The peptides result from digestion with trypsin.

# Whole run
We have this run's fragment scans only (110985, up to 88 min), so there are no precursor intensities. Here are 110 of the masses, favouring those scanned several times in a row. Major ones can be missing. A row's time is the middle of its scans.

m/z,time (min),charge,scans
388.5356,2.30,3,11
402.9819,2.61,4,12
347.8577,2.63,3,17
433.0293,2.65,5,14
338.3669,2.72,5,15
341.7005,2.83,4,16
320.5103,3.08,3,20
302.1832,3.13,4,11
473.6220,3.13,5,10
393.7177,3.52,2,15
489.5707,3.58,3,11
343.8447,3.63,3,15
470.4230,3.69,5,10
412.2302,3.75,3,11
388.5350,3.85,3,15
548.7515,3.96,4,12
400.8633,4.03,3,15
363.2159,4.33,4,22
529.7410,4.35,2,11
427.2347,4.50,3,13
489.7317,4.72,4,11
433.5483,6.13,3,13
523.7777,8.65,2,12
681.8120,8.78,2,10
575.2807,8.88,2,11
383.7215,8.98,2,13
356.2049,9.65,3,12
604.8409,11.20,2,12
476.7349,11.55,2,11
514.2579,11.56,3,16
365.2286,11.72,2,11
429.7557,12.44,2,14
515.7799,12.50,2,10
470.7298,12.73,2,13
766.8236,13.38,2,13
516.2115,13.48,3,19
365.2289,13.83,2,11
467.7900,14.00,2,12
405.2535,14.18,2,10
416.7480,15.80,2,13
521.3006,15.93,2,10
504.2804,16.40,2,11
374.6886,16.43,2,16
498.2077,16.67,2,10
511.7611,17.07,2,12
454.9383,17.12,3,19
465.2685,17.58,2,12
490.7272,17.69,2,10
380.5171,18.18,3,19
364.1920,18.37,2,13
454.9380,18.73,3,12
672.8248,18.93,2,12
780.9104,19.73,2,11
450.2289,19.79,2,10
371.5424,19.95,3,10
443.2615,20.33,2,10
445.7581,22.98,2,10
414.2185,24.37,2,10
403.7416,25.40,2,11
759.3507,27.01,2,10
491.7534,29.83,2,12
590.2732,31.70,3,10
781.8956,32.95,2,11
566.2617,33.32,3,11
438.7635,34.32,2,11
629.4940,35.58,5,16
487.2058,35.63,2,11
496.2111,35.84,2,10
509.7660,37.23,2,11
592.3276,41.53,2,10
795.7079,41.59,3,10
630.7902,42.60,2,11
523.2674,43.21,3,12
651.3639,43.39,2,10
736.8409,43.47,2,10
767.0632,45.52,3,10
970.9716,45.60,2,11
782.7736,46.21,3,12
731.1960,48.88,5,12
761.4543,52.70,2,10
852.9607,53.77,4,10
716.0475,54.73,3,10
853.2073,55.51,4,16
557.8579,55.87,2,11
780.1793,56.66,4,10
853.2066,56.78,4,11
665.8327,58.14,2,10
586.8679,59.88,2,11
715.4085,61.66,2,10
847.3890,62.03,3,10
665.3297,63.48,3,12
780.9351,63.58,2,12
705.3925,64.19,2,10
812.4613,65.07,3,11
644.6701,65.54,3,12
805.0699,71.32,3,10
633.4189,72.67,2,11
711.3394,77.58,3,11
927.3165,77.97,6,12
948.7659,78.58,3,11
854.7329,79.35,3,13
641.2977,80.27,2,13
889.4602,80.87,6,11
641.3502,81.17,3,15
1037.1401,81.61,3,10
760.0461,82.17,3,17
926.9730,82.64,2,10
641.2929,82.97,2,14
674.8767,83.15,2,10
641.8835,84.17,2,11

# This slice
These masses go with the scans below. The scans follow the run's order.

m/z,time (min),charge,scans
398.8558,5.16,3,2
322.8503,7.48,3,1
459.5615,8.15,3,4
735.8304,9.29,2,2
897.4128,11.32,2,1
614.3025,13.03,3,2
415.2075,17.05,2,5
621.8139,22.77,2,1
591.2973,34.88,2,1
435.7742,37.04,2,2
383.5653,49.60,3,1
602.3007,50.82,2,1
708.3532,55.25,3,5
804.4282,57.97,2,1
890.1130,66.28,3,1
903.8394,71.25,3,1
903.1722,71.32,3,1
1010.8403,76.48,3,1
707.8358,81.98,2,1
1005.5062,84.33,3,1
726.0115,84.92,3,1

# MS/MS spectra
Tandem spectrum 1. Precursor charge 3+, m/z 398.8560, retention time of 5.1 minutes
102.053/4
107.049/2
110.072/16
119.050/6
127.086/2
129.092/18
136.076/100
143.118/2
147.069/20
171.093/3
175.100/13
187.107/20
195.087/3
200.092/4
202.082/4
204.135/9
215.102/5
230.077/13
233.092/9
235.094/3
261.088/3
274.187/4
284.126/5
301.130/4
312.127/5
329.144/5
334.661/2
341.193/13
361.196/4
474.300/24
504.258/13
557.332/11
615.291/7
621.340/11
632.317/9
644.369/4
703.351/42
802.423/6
Match: YNDVAQYHGK
ID confidence: high
Assigned peaks: y2 at 204.14, y3 at 341.19, y4 at 504.26, y5 at 632.32, y6 at 703.35, y7 at 802.42, y2-17 at 187.11, y5-17 at 615.29, b2-17 at 261.09, int HG at 195.09, int ND-28 at 202.08, int DV at 215.10, int ND at 230.08, int YH at 301.13, int NDV at 329.14, imm(H) at 110.07, imm(Y) at 136.08

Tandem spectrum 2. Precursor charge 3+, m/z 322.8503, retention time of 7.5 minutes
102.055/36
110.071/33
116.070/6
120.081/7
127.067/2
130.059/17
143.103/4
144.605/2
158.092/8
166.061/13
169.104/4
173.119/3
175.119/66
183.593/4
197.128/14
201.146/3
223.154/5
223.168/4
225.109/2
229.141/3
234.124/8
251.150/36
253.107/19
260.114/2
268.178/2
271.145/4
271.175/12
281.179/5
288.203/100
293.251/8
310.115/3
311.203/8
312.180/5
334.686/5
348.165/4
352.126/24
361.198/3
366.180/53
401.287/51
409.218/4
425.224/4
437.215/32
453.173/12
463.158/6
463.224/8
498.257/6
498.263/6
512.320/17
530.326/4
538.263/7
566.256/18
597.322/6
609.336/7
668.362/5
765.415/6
Match: IHDAELLR
ID confidence: high
Assigned peaks: y1 at 175.12, y2 at 288.20, y2^2+ at 144.61, y3 at 401.29, y3^2+ at 201.15, y4 at 530.33, b2 at 251.15, b3 at 366.18, b3^2+ at 183.59, b4 at 437.22, b5 at 566.26, y1-17 at 158.09, y2-17 at 271.18, y4-18 at 512.32, b3-18 at 348.17, a2 at 223.15, a4 at 409.22, a5 at 538.26, int HDAE at 453.17, imm(E) at 102.06, imm(H) at 110.07

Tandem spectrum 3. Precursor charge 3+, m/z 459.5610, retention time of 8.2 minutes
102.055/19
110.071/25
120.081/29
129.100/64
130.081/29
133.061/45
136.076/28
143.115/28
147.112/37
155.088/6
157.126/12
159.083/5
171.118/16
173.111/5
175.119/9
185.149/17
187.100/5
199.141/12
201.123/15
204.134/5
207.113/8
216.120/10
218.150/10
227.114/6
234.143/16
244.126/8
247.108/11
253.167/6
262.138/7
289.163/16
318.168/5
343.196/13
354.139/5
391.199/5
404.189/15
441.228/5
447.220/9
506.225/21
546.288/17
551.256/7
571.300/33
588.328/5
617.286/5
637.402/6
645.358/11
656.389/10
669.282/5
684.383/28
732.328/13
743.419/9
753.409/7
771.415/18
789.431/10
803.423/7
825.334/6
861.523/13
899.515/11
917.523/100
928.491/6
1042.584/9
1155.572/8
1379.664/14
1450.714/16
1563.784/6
Match: KFDDPEVVNDAK
ID confidence: high
Assigned peaks: y1 at 147.11, y2 at 218.15, y4 at 447.22, y5 at 546.29, y6 at 645.36, y10^2+ at 551.26, b3 at 391.20, b4 at 506.23, b6 at 732.33, y2-17 at 201.12, b3-18^2+ at 187.10, imm(E) at 102.06, imm(F) at 120.08

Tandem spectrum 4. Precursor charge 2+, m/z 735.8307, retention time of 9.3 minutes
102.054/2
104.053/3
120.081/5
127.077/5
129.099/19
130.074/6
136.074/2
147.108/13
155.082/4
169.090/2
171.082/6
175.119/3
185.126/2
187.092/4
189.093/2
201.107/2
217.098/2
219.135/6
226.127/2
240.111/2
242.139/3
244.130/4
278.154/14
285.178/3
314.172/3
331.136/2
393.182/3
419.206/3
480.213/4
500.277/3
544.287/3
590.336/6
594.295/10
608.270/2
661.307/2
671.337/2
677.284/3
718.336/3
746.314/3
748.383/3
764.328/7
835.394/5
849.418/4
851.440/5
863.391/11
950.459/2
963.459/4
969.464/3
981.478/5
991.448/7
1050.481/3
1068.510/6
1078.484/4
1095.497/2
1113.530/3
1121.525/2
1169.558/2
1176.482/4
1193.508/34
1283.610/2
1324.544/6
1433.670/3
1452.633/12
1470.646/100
Match: RFDEESVQSDMK
ID confidence: high
Assigned peaks: y2 at 278.15, y3 at 393.18, y4 at 480.21, y5 at 608.27, b3 at 419.21, b5 at 677.28, b6 at 764.33, b7 at 863.39, b8 at 991.45, b9 at 1078.48, b10 at 1193.51, b11 at 1324.54, b6-18 at 746.31, b10-17 at 1176.48, a7 at 835.39, a8 at 963.46, a9 at 1050.48, prec at 1470.65, imm(E) at 102.05, imm(M) at 104.05, imm(F) at 120.08

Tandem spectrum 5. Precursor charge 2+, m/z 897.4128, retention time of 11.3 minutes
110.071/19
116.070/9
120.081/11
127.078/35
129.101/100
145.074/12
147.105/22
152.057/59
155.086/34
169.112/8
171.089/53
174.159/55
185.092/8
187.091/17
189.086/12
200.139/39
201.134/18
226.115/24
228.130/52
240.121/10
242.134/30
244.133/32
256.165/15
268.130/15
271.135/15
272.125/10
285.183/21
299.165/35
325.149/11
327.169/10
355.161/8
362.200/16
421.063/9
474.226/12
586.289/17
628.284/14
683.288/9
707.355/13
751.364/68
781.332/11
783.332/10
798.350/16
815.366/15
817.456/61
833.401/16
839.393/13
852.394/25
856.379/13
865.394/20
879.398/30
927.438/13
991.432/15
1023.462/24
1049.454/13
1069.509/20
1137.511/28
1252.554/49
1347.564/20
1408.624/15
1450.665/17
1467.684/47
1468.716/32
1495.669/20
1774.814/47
Match: NLASGVDNGNTPYETNK
ID confidence: fairly high
Assigned peaks: y3 at 362.20, y6 at 751.36, y7 at 852.39, y9 at 1023.46, y10 at 1137.51, y11 at 1252.55, y13 at 1408.62, y14 at 1495.67, b2 at 228.13, b3 at 299.17, y1-18 at 129.10, y2-17 at 244.13, y4-17 at 474.23, a2 at 200.14, int GVD at 272.13

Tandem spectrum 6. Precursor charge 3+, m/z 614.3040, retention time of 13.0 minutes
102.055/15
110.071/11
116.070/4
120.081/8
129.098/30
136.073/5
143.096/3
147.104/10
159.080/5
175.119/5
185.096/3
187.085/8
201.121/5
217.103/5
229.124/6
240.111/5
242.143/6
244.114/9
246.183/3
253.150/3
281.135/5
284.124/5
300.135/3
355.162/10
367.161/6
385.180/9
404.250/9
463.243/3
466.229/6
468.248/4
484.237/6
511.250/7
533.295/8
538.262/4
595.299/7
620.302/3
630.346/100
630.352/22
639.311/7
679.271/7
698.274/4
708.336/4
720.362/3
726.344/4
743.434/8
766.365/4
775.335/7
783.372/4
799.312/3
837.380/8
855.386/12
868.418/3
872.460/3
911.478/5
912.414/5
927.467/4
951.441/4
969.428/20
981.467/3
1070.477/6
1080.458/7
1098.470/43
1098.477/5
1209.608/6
Match: ADLTHTSENEIPEGTVK
ID confidence: high
Assigned peaks: y2 at 246.18, y4 at 404.25, y5 at 533.30, y6 at 630.35, y7 at 743.43, b5 at 538.26, b6 at 639.31, b7 at 726.34, b8 at 855.39, b9 at 969.43, b10 at 1098.47, b7-18 at 708.34, b8-18 at 837.38, b10-18 at 1080.46, a2 at 159.08, a10 at 1070.48, int PEG at 284.12, imm(E) at 102.06, imm(H) at 110.07

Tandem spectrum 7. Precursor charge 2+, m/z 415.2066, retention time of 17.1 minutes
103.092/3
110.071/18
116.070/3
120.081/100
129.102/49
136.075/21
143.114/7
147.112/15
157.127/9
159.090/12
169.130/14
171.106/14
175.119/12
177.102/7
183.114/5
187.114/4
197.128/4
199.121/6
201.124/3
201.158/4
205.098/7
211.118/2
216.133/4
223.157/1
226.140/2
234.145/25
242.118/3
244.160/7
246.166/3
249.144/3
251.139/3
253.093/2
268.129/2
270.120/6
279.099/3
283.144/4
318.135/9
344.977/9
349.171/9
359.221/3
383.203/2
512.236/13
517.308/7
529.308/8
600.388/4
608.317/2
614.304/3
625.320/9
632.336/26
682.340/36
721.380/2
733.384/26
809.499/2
Match: FGLYDSK
ID confidence: high
Assigned peaks: y1 at 147.11, y2 at 234.15, y3 at 349.17, y4 at 512.24, y5 at 625.32, y6 at 682.34, b2 at 205.10, y1-18 at 129.10, y2-18 at 216.13, a2 at 177.10, int YD at 279.10, imm(F) at 120.08, imm(Y) at 136.08

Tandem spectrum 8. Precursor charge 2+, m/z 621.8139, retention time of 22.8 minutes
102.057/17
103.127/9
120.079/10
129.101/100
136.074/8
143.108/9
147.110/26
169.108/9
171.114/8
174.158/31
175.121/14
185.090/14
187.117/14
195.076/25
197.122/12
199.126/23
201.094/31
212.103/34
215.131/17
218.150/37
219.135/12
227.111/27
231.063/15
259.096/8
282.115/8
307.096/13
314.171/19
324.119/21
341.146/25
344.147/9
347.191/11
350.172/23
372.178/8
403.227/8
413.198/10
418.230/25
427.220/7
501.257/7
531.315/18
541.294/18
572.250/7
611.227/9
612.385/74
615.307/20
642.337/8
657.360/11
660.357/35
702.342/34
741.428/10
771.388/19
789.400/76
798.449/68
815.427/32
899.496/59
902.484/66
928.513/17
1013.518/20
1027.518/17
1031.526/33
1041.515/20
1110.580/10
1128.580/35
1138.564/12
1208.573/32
Match: NPEIEEIAEAK
ID confidence: high
Assigned peaks: y1 at 147.11, y2 at 218.15, y3 at 347.19, y4 at 418.23, y5 at 531.32, y6 at 660.36, y7 at 789.40, y8 at 902.48, y9 at 1031.53, y10 at 1128.58, b2 at 212.10, b3 at 341.15, y1-18 at 129.10, y7-18 at 771.39, y9-18 at 1013.52, b2-17 at 195.08, b3-17 at 324.12, int EIA at 314.17, int EIE at 372.18
Probably co-isolated: DDLTGEPLVQR [z=2] - b2 at 231.06, b3 at 344.15, y5 at 612.39, y6 at 741.43, y7 at 798.45, y8 at 899.50

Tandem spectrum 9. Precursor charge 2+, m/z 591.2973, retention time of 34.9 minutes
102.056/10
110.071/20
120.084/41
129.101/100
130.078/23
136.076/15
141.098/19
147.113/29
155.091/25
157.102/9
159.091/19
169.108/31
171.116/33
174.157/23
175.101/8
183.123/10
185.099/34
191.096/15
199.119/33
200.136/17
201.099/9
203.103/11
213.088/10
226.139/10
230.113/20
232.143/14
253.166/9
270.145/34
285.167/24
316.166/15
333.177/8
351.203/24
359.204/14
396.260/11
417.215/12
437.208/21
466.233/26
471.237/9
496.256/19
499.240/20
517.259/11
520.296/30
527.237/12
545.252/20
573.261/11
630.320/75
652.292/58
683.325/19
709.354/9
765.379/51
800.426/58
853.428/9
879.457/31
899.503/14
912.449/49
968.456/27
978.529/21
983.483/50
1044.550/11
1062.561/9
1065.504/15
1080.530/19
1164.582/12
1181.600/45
Match: TPAFIGEDGFK
ID confidence: high
Assigned peaks: y1 at 147.11, y3 at 351.20, y4 at 466.23, y6 at 652.29, y7 at 765.38, y8 at 912.45, y9 at 983.48, y10 at 1080.53, b3 at 270.15, b4 at 417.22, y1-18 at 129.10, a2 at 171.12, int PAF at 316.17, imm(E) at 102.06, imm(F) at 120.08

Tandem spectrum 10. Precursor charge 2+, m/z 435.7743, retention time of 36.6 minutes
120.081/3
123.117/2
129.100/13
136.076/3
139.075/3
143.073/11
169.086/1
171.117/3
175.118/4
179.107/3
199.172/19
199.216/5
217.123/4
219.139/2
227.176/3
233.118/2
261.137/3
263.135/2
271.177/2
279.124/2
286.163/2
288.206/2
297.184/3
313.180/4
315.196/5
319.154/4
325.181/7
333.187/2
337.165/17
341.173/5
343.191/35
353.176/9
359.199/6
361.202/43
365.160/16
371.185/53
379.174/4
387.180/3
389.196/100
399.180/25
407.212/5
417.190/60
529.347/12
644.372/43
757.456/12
Match: LLDQLLR
ID confidence: very low
Could also be: LLDQILR - very low; LIDQLIR - very low; LILDQLR - very low
Assigned peaks (first sequence): y1 at 175.12, y2 at 288.21, y4 at 529.35, y5 at 644.37, y6 at 757.46, b2 at 227.18, y2-17 at 271.18

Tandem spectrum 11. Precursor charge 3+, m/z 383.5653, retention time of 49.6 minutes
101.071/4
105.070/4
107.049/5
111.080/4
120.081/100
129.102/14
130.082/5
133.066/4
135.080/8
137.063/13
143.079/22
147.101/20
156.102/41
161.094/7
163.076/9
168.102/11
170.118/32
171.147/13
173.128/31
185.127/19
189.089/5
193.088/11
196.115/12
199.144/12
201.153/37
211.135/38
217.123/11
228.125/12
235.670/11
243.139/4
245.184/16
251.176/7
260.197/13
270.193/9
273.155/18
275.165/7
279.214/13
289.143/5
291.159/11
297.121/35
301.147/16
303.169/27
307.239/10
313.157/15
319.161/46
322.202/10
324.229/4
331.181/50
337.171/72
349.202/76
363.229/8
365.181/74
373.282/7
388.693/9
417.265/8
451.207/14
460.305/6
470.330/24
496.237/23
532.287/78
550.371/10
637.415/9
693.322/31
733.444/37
Match: RIFDFPLIK
ID confidence: high
Assigned peaks: y2 at 260.20, y3 at 373.28, y4 at 470.33, y4^2+ at 235.67, b2 at 270.19, b3 at 417.27, b4 at 532.29, y1-18 at 129.10, int PLI at 324.23, imm(F) at 120.08

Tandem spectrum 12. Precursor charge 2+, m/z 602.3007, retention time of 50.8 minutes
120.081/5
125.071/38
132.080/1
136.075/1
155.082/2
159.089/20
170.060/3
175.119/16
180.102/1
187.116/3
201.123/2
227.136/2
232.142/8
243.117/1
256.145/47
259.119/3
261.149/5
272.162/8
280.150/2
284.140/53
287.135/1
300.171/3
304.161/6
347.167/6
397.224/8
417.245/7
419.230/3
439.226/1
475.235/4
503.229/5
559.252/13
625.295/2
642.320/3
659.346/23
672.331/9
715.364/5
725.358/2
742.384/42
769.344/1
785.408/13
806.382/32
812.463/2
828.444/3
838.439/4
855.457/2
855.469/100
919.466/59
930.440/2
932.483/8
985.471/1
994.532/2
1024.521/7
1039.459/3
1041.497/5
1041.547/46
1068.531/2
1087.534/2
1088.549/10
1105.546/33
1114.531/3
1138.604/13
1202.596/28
Match: DTARDIDLER
ID confidence: medium
Assigned peaks: y1 at 175.12, y2 at 304.16, y3 at 417.25, b5 at 559.25, b6 at 672.33, y2-17 at 287.14, b7-18 at 769.34

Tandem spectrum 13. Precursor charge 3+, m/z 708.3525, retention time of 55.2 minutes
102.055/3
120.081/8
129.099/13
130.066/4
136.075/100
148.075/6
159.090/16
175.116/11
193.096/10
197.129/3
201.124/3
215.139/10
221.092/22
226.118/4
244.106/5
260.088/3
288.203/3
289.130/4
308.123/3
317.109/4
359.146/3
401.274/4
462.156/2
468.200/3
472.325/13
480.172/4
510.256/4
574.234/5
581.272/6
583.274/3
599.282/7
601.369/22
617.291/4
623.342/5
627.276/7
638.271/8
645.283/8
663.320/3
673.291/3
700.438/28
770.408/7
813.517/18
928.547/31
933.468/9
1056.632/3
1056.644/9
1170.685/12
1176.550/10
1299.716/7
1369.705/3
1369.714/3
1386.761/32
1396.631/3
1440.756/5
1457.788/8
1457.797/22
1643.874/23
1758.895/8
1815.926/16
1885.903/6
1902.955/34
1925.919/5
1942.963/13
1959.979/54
Match: YGSGDWASENKDIVEALIR
ID confidence: high
Assigned peaks: y2 at 288.20, y4 at 472.33, y5 at 601.37, y6 at 700.44, y7 at 813.52, y8 at 928.55, y9 at 1056.64, y10 at 1170.69, y11 at 1299.72, y12 at 1386.76, y13 at 1457.80, y14 at 1643.87, y15 at 1758.90, y16 at 1815.93, y17 at 1902.96, y18 at 1959.98, b2 at 221.09, b3 at 308.12, b5 at 480.17, y18-17 at 1942.96, a2 at 193.10, int SGD at 260.09, int GSGD at 317.11, imm(E) at 102.06, imm(Y) at 136.08, imm(W) at 159.09

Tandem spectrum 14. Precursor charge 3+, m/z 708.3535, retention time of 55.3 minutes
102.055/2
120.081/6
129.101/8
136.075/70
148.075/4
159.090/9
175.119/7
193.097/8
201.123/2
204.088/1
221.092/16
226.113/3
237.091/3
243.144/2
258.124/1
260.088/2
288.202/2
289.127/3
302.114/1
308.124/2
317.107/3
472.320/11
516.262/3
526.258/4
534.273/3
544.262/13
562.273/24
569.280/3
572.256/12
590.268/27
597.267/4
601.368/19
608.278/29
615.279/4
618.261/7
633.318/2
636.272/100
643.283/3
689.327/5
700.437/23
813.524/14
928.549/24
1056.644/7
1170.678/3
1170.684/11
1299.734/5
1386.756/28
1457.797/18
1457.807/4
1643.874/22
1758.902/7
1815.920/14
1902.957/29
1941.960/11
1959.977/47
The same precursor as scan 13 and at about the same time. Shared peaks include that scan's y11, y12, y13, y14, y15, y16, y17 and y18.
Match: YGSGDWASENKDIVEALIR
ID confidence: high
Assigned peaks: y1 at 175.12, y2 at 288.20, y4 at 472.32, y5 at 601.37, y6 at 700.44, y7 at 813.52, y8 at 928.55, y9 at 1056.64, y10 at 1170.68, y11 at 1299.73, y12 at 1386.76, y13 at 1457.80, y14 at 1643.87, y15 at 1758.90, y16 at 1815.92, y17 at 1902.96, y18 at 1959.98, b2 at 221.09, b3 at 308.12, y18-18 at 1941.96, a2 at 193.10, int NK at 243.14, int WA at 258.12, int SGD at 260.09, int DW at 302.11, int GSGD at 317.11, imm(E) at 102.06, imm(Y) at 136.08, imm(W) at 159.09

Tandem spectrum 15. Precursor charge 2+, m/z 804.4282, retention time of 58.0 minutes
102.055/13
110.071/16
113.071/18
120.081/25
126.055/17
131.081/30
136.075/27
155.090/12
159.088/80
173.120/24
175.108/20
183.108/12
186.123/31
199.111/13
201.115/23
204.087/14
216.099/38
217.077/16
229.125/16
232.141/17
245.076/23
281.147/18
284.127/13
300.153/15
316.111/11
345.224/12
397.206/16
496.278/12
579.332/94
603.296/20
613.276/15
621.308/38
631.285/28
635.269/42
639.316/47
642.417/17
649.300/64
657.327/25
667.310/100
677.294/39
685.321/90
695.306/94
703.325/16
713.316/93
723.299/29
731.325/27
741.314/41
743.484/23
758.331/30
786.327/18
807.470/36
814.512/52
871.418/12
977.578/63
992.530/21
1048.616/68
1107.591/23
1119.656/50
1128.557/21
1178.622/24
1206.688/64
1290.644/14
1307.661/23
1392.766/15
Match: TNWSAAYATGLLLAR
ID confidence: fairly high
Could also be: TNWSAAYATGLLIAR - very low
Leucine and isoleucine cannot be told apart here.
Assigned peaks (first sequence): y7 at 743.48, y8 at 814.51, y9 at 977.58, y10 at 1048.62, y11 at 1119.66, y12 at 1206.69, y13 at 1392.77, b2 at 216.10, b6 at 631.29, b6-18 at 613.28, imm(Y) at 136.08

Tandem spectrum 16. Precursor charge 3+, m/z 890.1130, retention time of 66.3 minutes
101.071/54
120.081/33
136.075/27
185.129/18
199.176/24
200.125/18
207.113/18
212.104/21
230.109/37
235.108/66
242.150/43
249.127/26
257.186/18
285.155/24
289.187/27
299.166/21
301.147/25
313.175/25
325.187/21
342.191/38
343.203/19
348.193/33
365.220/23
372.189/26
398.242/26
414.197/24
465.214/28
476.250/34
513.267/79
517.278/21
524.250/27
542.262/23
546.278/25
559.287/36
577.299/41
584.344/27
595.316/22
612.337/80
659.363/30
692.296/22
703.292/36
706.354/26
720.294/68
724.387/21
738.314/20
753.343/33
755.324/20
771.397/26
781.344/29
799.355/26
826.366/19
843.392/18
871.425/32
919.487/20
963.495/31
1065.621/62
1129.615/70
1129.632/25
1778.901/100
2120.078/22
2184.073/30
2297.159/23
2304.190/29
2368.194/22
Match: TAQAINDFNHGEQLPLM[Oxidation]ILANWR
ID confidence: fairly high
Assigned peaks: y4 at 546.28, y5 at 659.36, y7 at 919.49, y9 at 1129.62, y18 at 2184.07, y19 at 2297.16, y20 at 2368.19, b3 at 301.15, b4 at 372.19, y9-64 at 1065.62, y18-64 at 2120.08, y20-64 at 2304.19, b8-18 at 843.39, imm(Q) at 101.07, imm(F) at 120.08

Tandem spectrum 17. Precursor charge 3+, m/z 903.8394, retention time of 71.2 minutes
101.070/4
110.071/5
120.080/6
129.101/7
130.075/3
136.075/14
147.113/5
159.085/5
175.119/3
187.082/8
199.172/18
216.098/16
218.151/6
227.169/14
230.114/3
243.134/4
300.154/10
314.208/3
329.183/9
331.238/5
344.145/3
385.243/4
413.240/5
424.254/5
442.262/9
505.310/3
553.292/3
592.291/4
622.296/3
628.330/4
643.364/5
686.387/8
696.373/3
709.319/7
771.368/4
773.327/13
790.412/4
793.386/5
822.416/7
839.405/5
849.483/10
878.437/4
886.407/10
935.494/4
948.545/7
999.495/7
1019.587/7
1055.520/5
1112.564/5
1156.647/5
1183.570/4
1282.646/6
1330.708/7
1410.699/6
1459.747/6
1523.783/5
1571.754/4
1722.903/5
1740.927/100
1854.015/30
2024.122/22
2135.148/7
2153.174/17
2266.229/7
Match: LLSQLEGIIPALESSHAVYGAVQIAK picked at isotope +2
ID confidence: high
Assigned peaks: y1 at 147.11, y2 at 218.15, y3 at 331.24, y8 at 849.48, y9 at 948.55, y10 at 1019.59, y11 at 1156.65, y13 at 1330.71, y14 at 1459.75, y17 at 1740.93, y18 at 1854.02, y20 at 2024.12, y21 at 2153.17, y22 at 2266.23, b3 at 314.21, b4 at 442.26, y1-18 at 129.10, y17-18 at 1722.90, y21-18 at 2135.15, b4-18 at 424.25, int SQ at 216.10, int LE at 243.13, int LEG at 300.15, int LSQ at 329.18, int LEGI at 413.24, imm(Q) at 101.07, imm(H) at 110.07, imm(Y) at 136.08

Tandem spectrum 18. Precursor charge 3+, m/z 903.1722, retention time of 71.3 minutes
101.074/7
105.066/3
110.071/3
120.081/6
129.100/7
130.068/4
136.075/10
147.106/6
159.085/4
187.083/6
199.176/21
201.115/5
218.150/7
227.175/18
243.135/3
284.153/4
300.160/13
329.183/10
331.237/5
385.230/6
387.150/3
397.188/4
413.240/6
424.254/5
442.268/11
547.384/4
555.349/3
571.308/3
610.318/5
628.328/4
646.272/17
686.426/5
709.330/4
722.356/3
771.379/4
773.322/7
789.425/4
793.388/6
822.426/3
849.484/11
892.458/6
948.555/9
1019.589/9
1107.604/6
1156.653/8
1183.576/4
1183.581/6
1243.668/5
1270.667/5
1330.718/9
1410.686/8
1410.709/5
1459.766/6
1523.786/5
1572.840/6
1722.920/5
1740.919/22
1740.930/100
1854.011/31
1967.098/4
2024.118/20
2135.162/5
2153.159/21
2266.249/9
Match: LLSQLEGIIPALESSHAVYGAVQIAK
ID confidence: high
Assigned peaks: y2 at 218.15, y3 at 331.24, y7 at 686.43, y8 at 849.48, y9 at 948.56, y10 at 1019.59, y11 at 1156.65, y12 at 1243.67, y13 at 1330.72, y14 at 1459.77, y15 at 1572.84, y17 at 1740.93, y18 at 1854.01, y19 at 1967.10, y20 at 2024.12, y21 at 2153.16, y22 at 2266.25, b2 at 227.18, b4 at 442.27, b5 at 555.35, y17-18 at 1722.92, y21-18 at 2135.16, b4-18 at 424.25, int LE at 243.14, int LSQ at 329.18, int LEGI at 413.24, imm(H) at 110.07, imm(Y) at 136.08

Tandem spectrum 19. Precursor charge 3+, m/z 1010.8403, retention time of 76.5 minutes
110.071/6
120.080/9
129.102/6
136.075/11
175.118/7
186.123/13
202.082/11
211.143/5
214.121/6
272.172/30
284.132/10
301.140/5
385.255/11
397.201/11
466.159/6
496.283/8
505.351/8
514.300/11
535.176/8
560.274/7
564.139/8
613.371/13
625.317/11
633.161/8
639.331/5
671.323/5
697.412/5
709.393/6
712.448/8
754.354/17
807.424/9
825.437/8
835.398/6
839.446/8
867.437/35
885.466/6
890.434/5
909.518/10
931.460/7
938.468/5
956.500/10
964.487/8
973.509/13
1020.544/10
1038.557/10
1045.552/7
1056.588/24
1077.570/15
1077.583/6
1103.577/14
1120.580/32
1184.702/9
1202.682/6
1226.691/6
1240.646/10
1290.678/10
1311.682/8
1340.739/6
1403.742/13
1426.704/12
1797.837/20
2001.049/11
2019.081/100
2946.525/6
Match: PVSAFHDIPLYADEANGIFNM[Oxidation]VVEIPR
ID confidence: high
Assigned peaks: y1 at 175.12, y2 at 272.17, y3 at 385.26, y4 at 514.30, y5 at 613.37, y6 at 712.45, y8 at 973.51, y9 at 1120.58, y11 at 1290.68, b6 at 639.33, b7 at 754.35, b8 at 867.44, b9 at 964.49, b10 at 1077.57, b11 at 1240.65, b12 at 1311.68, b13 at 1426.70, b17 at 1797.84, y4-18 at 496.28, y8-64 at 909.52, y8-17 at 956.50, y9-64 at 1056.59, y9-17 at 1103.58, y11-64 at 1226.69, y12-64 at 1340.74, b17-18^2+ at 890.43, a8 at 839.45, int IP at 211.14, int PLYAD at 560.27, imm(H) at 110.07, imm(F) at 120.08, imm(Y) at 136.08

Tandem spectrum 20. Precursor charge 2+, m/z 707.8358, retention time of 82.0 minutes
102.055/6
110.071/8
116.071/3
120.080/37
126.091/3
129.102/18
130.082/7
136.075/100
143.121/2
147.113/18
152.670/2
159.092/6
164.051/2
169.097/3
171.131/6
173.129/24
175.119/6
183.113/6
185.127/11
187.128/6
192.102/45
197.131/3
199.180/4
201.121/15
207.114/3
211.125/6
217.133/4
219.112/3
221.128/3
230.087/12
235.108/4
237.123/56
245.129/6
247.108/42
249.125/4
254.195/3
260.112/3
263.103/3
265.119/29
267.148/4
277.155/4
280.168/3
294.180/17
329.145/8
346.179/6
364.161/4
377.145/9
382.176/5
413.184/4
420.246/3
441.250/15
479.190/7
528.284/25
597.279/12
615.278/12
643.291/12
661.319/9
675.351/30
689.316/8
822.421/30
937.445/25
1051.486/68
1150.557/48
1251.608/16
Match: YTVNDFFSFFK
ID confidence: high
Assigned peaks: y1 at 147.11, y2 at 294.18, y3 at 441.25, y4 at 528.28, y5 at 675.35, y6 at 822.42, y7 at 937.45, y8 at 1051.49, y9 at 1150.56, y10 at 1251.61, b2 at 265.12, y1-18 at 129.10, y2-17 at 277.16, b2-18 at 247.11, b3-18 at 346.18, a2 at 237.12, int FS-28 at 207.11, int FS at 235.11, int DF at 263.10, int VND at 329.15, int NDF at 377.15, int FFS at 382.18, imm(F) at 120.08, imm(Y) at 136.08

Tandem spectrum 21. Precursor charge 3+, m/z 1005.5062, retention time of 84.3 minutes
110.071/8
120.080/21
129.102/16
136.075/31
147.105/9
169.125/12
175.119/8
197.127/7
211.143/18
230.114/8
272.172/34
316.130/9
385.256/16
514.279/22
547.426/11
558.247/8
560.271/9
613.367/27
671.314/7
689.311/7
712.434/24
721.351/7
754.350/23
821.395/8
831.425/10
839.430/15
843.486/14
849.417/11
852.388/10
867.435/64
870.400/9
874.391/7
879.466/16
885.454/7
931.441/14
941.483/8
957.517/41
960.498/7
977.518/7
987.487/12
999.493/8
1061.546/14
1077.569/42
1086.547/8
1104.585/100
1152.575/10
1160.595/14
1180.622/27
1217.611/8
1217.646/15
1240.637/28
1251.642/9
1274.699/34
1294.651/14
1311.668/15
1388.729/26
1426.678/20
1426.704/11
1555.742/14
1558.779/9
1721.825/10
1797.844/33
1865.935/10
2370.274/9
Relative to scan 19, the neutral mass is about 16.00 Da lighter. Shared peaks include that scan's b12, b13, b17, y1, y2, y3, y5 and y6. Shifted by that mass: scan 19's y8 to 957.52, y9 to 1104.59, y11 to 1274.70.
Match: PVSAFHDIPLYADEANGIFNMVVEIPR
ID confidence: high
Assigned peaks: y1 at 175.12, y2 at 272.17, y3 at 385.26, y5 at 613.37, y6 at 712.43, y8 at 957.52, y9 at 1104.59, y11 at 1274.70, y12 at 1388.73, b2 at 197.13, b7 at 754.35, b8 at 867.44, b10 at 1077.57, b11 at 1240.64, b12 at 1311.67, b13 at 1426.70, b14 at 1555.74, b17 at 1797.84, b8-18 at 849.42, int IP at 211.14, int PLYAD at 560.27, int PLYADE at 689.31, imm(H) at 110.07, imm(F) at 120.08, imm(Y) at 136.08

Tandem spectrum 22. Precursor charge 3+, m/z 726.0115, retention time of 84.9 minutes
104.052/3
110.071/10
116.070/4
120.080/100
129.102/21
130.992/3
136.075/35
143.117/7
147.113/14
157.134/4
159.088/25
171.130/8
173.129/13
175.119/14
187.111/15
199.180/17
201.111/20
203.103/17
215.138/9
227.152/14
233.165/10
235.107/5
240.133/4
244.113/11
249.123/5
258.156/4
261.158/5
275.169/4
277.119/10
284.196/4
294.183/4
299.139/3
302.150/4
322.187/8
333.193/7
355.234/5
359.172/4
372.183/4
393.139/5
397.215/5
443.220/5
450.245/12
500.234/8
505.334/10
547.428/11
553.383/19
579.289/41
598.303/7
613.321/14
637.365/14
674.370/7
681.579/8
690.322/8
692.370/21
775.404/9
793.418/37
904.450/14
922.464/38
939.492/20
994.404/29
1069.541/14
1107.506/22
Match: FPEFSQEELFETIEQFR
ID confidence: high
Assigned peaks: y1 at 175.12, y2 at 322.19, y3 at 450.25, y4 at 579.29, y5 at 692.37, y6 at 793.42, y6^2+ at 397.22, y7 at 922.46, y8 at 1069.54, b8 at 994.40, b9 at 1107.51, y5-18 at 674.37, y6-18 at 775.40, y7-18 at 904.45, int TI at 215.14, int LF-28 at 233.17, int FS at 235.11, int EF-28 at 249.12, int LF at 261.16, int EF at 277.12, int QEEL at 500.23, imm(F) at 120.08

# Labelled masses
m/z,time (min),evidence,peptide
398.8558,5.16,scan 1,YNDVAQYHGK
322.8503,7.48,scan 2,IHDAELLR
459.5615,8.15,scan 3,KFDDPEVVNDAK
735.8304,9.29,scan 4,RFDEESVQSDMK
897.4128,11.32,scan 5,NLASGVDNGNTPYETNK
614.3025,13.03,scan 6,ADLTHTSENEIPEGTVK
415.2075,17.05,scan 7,FGLYDSK
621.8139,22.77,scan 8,NPEIEEIAEAK
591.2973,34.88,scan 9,TPAFIGEDGFK
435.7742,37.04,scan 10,LLDQLLR (only a guess)
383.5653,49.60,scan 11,RIFDFPLIK
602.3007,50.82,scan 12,DTARDIDLER (uncertain)
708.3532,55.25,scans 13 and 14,YGSGDWASENKDIVEALIR
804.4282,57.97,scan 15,TNWSAAYATGLLLAR
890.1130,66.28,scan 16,TAQAINDFNHGEQLPLM[Oxidation]ILANWR
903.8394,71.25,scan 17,LLSQLEGIIPALESSHAVYGAVQIAK picked at isotope +2
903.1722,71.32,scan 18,LLSQLEGIIPALESSHAVYGAVQIAK
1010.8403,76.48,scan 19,PVSAFHDIPLYADEANGIFNM[Oxidation]VVEIPR
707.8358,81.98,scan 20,YTVNDFFSFFK
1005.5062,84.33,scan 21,PVSAFHDIPLYADEANGIFNMVVEIPR
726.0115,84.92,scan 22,FPEFSQEELFETIEQFR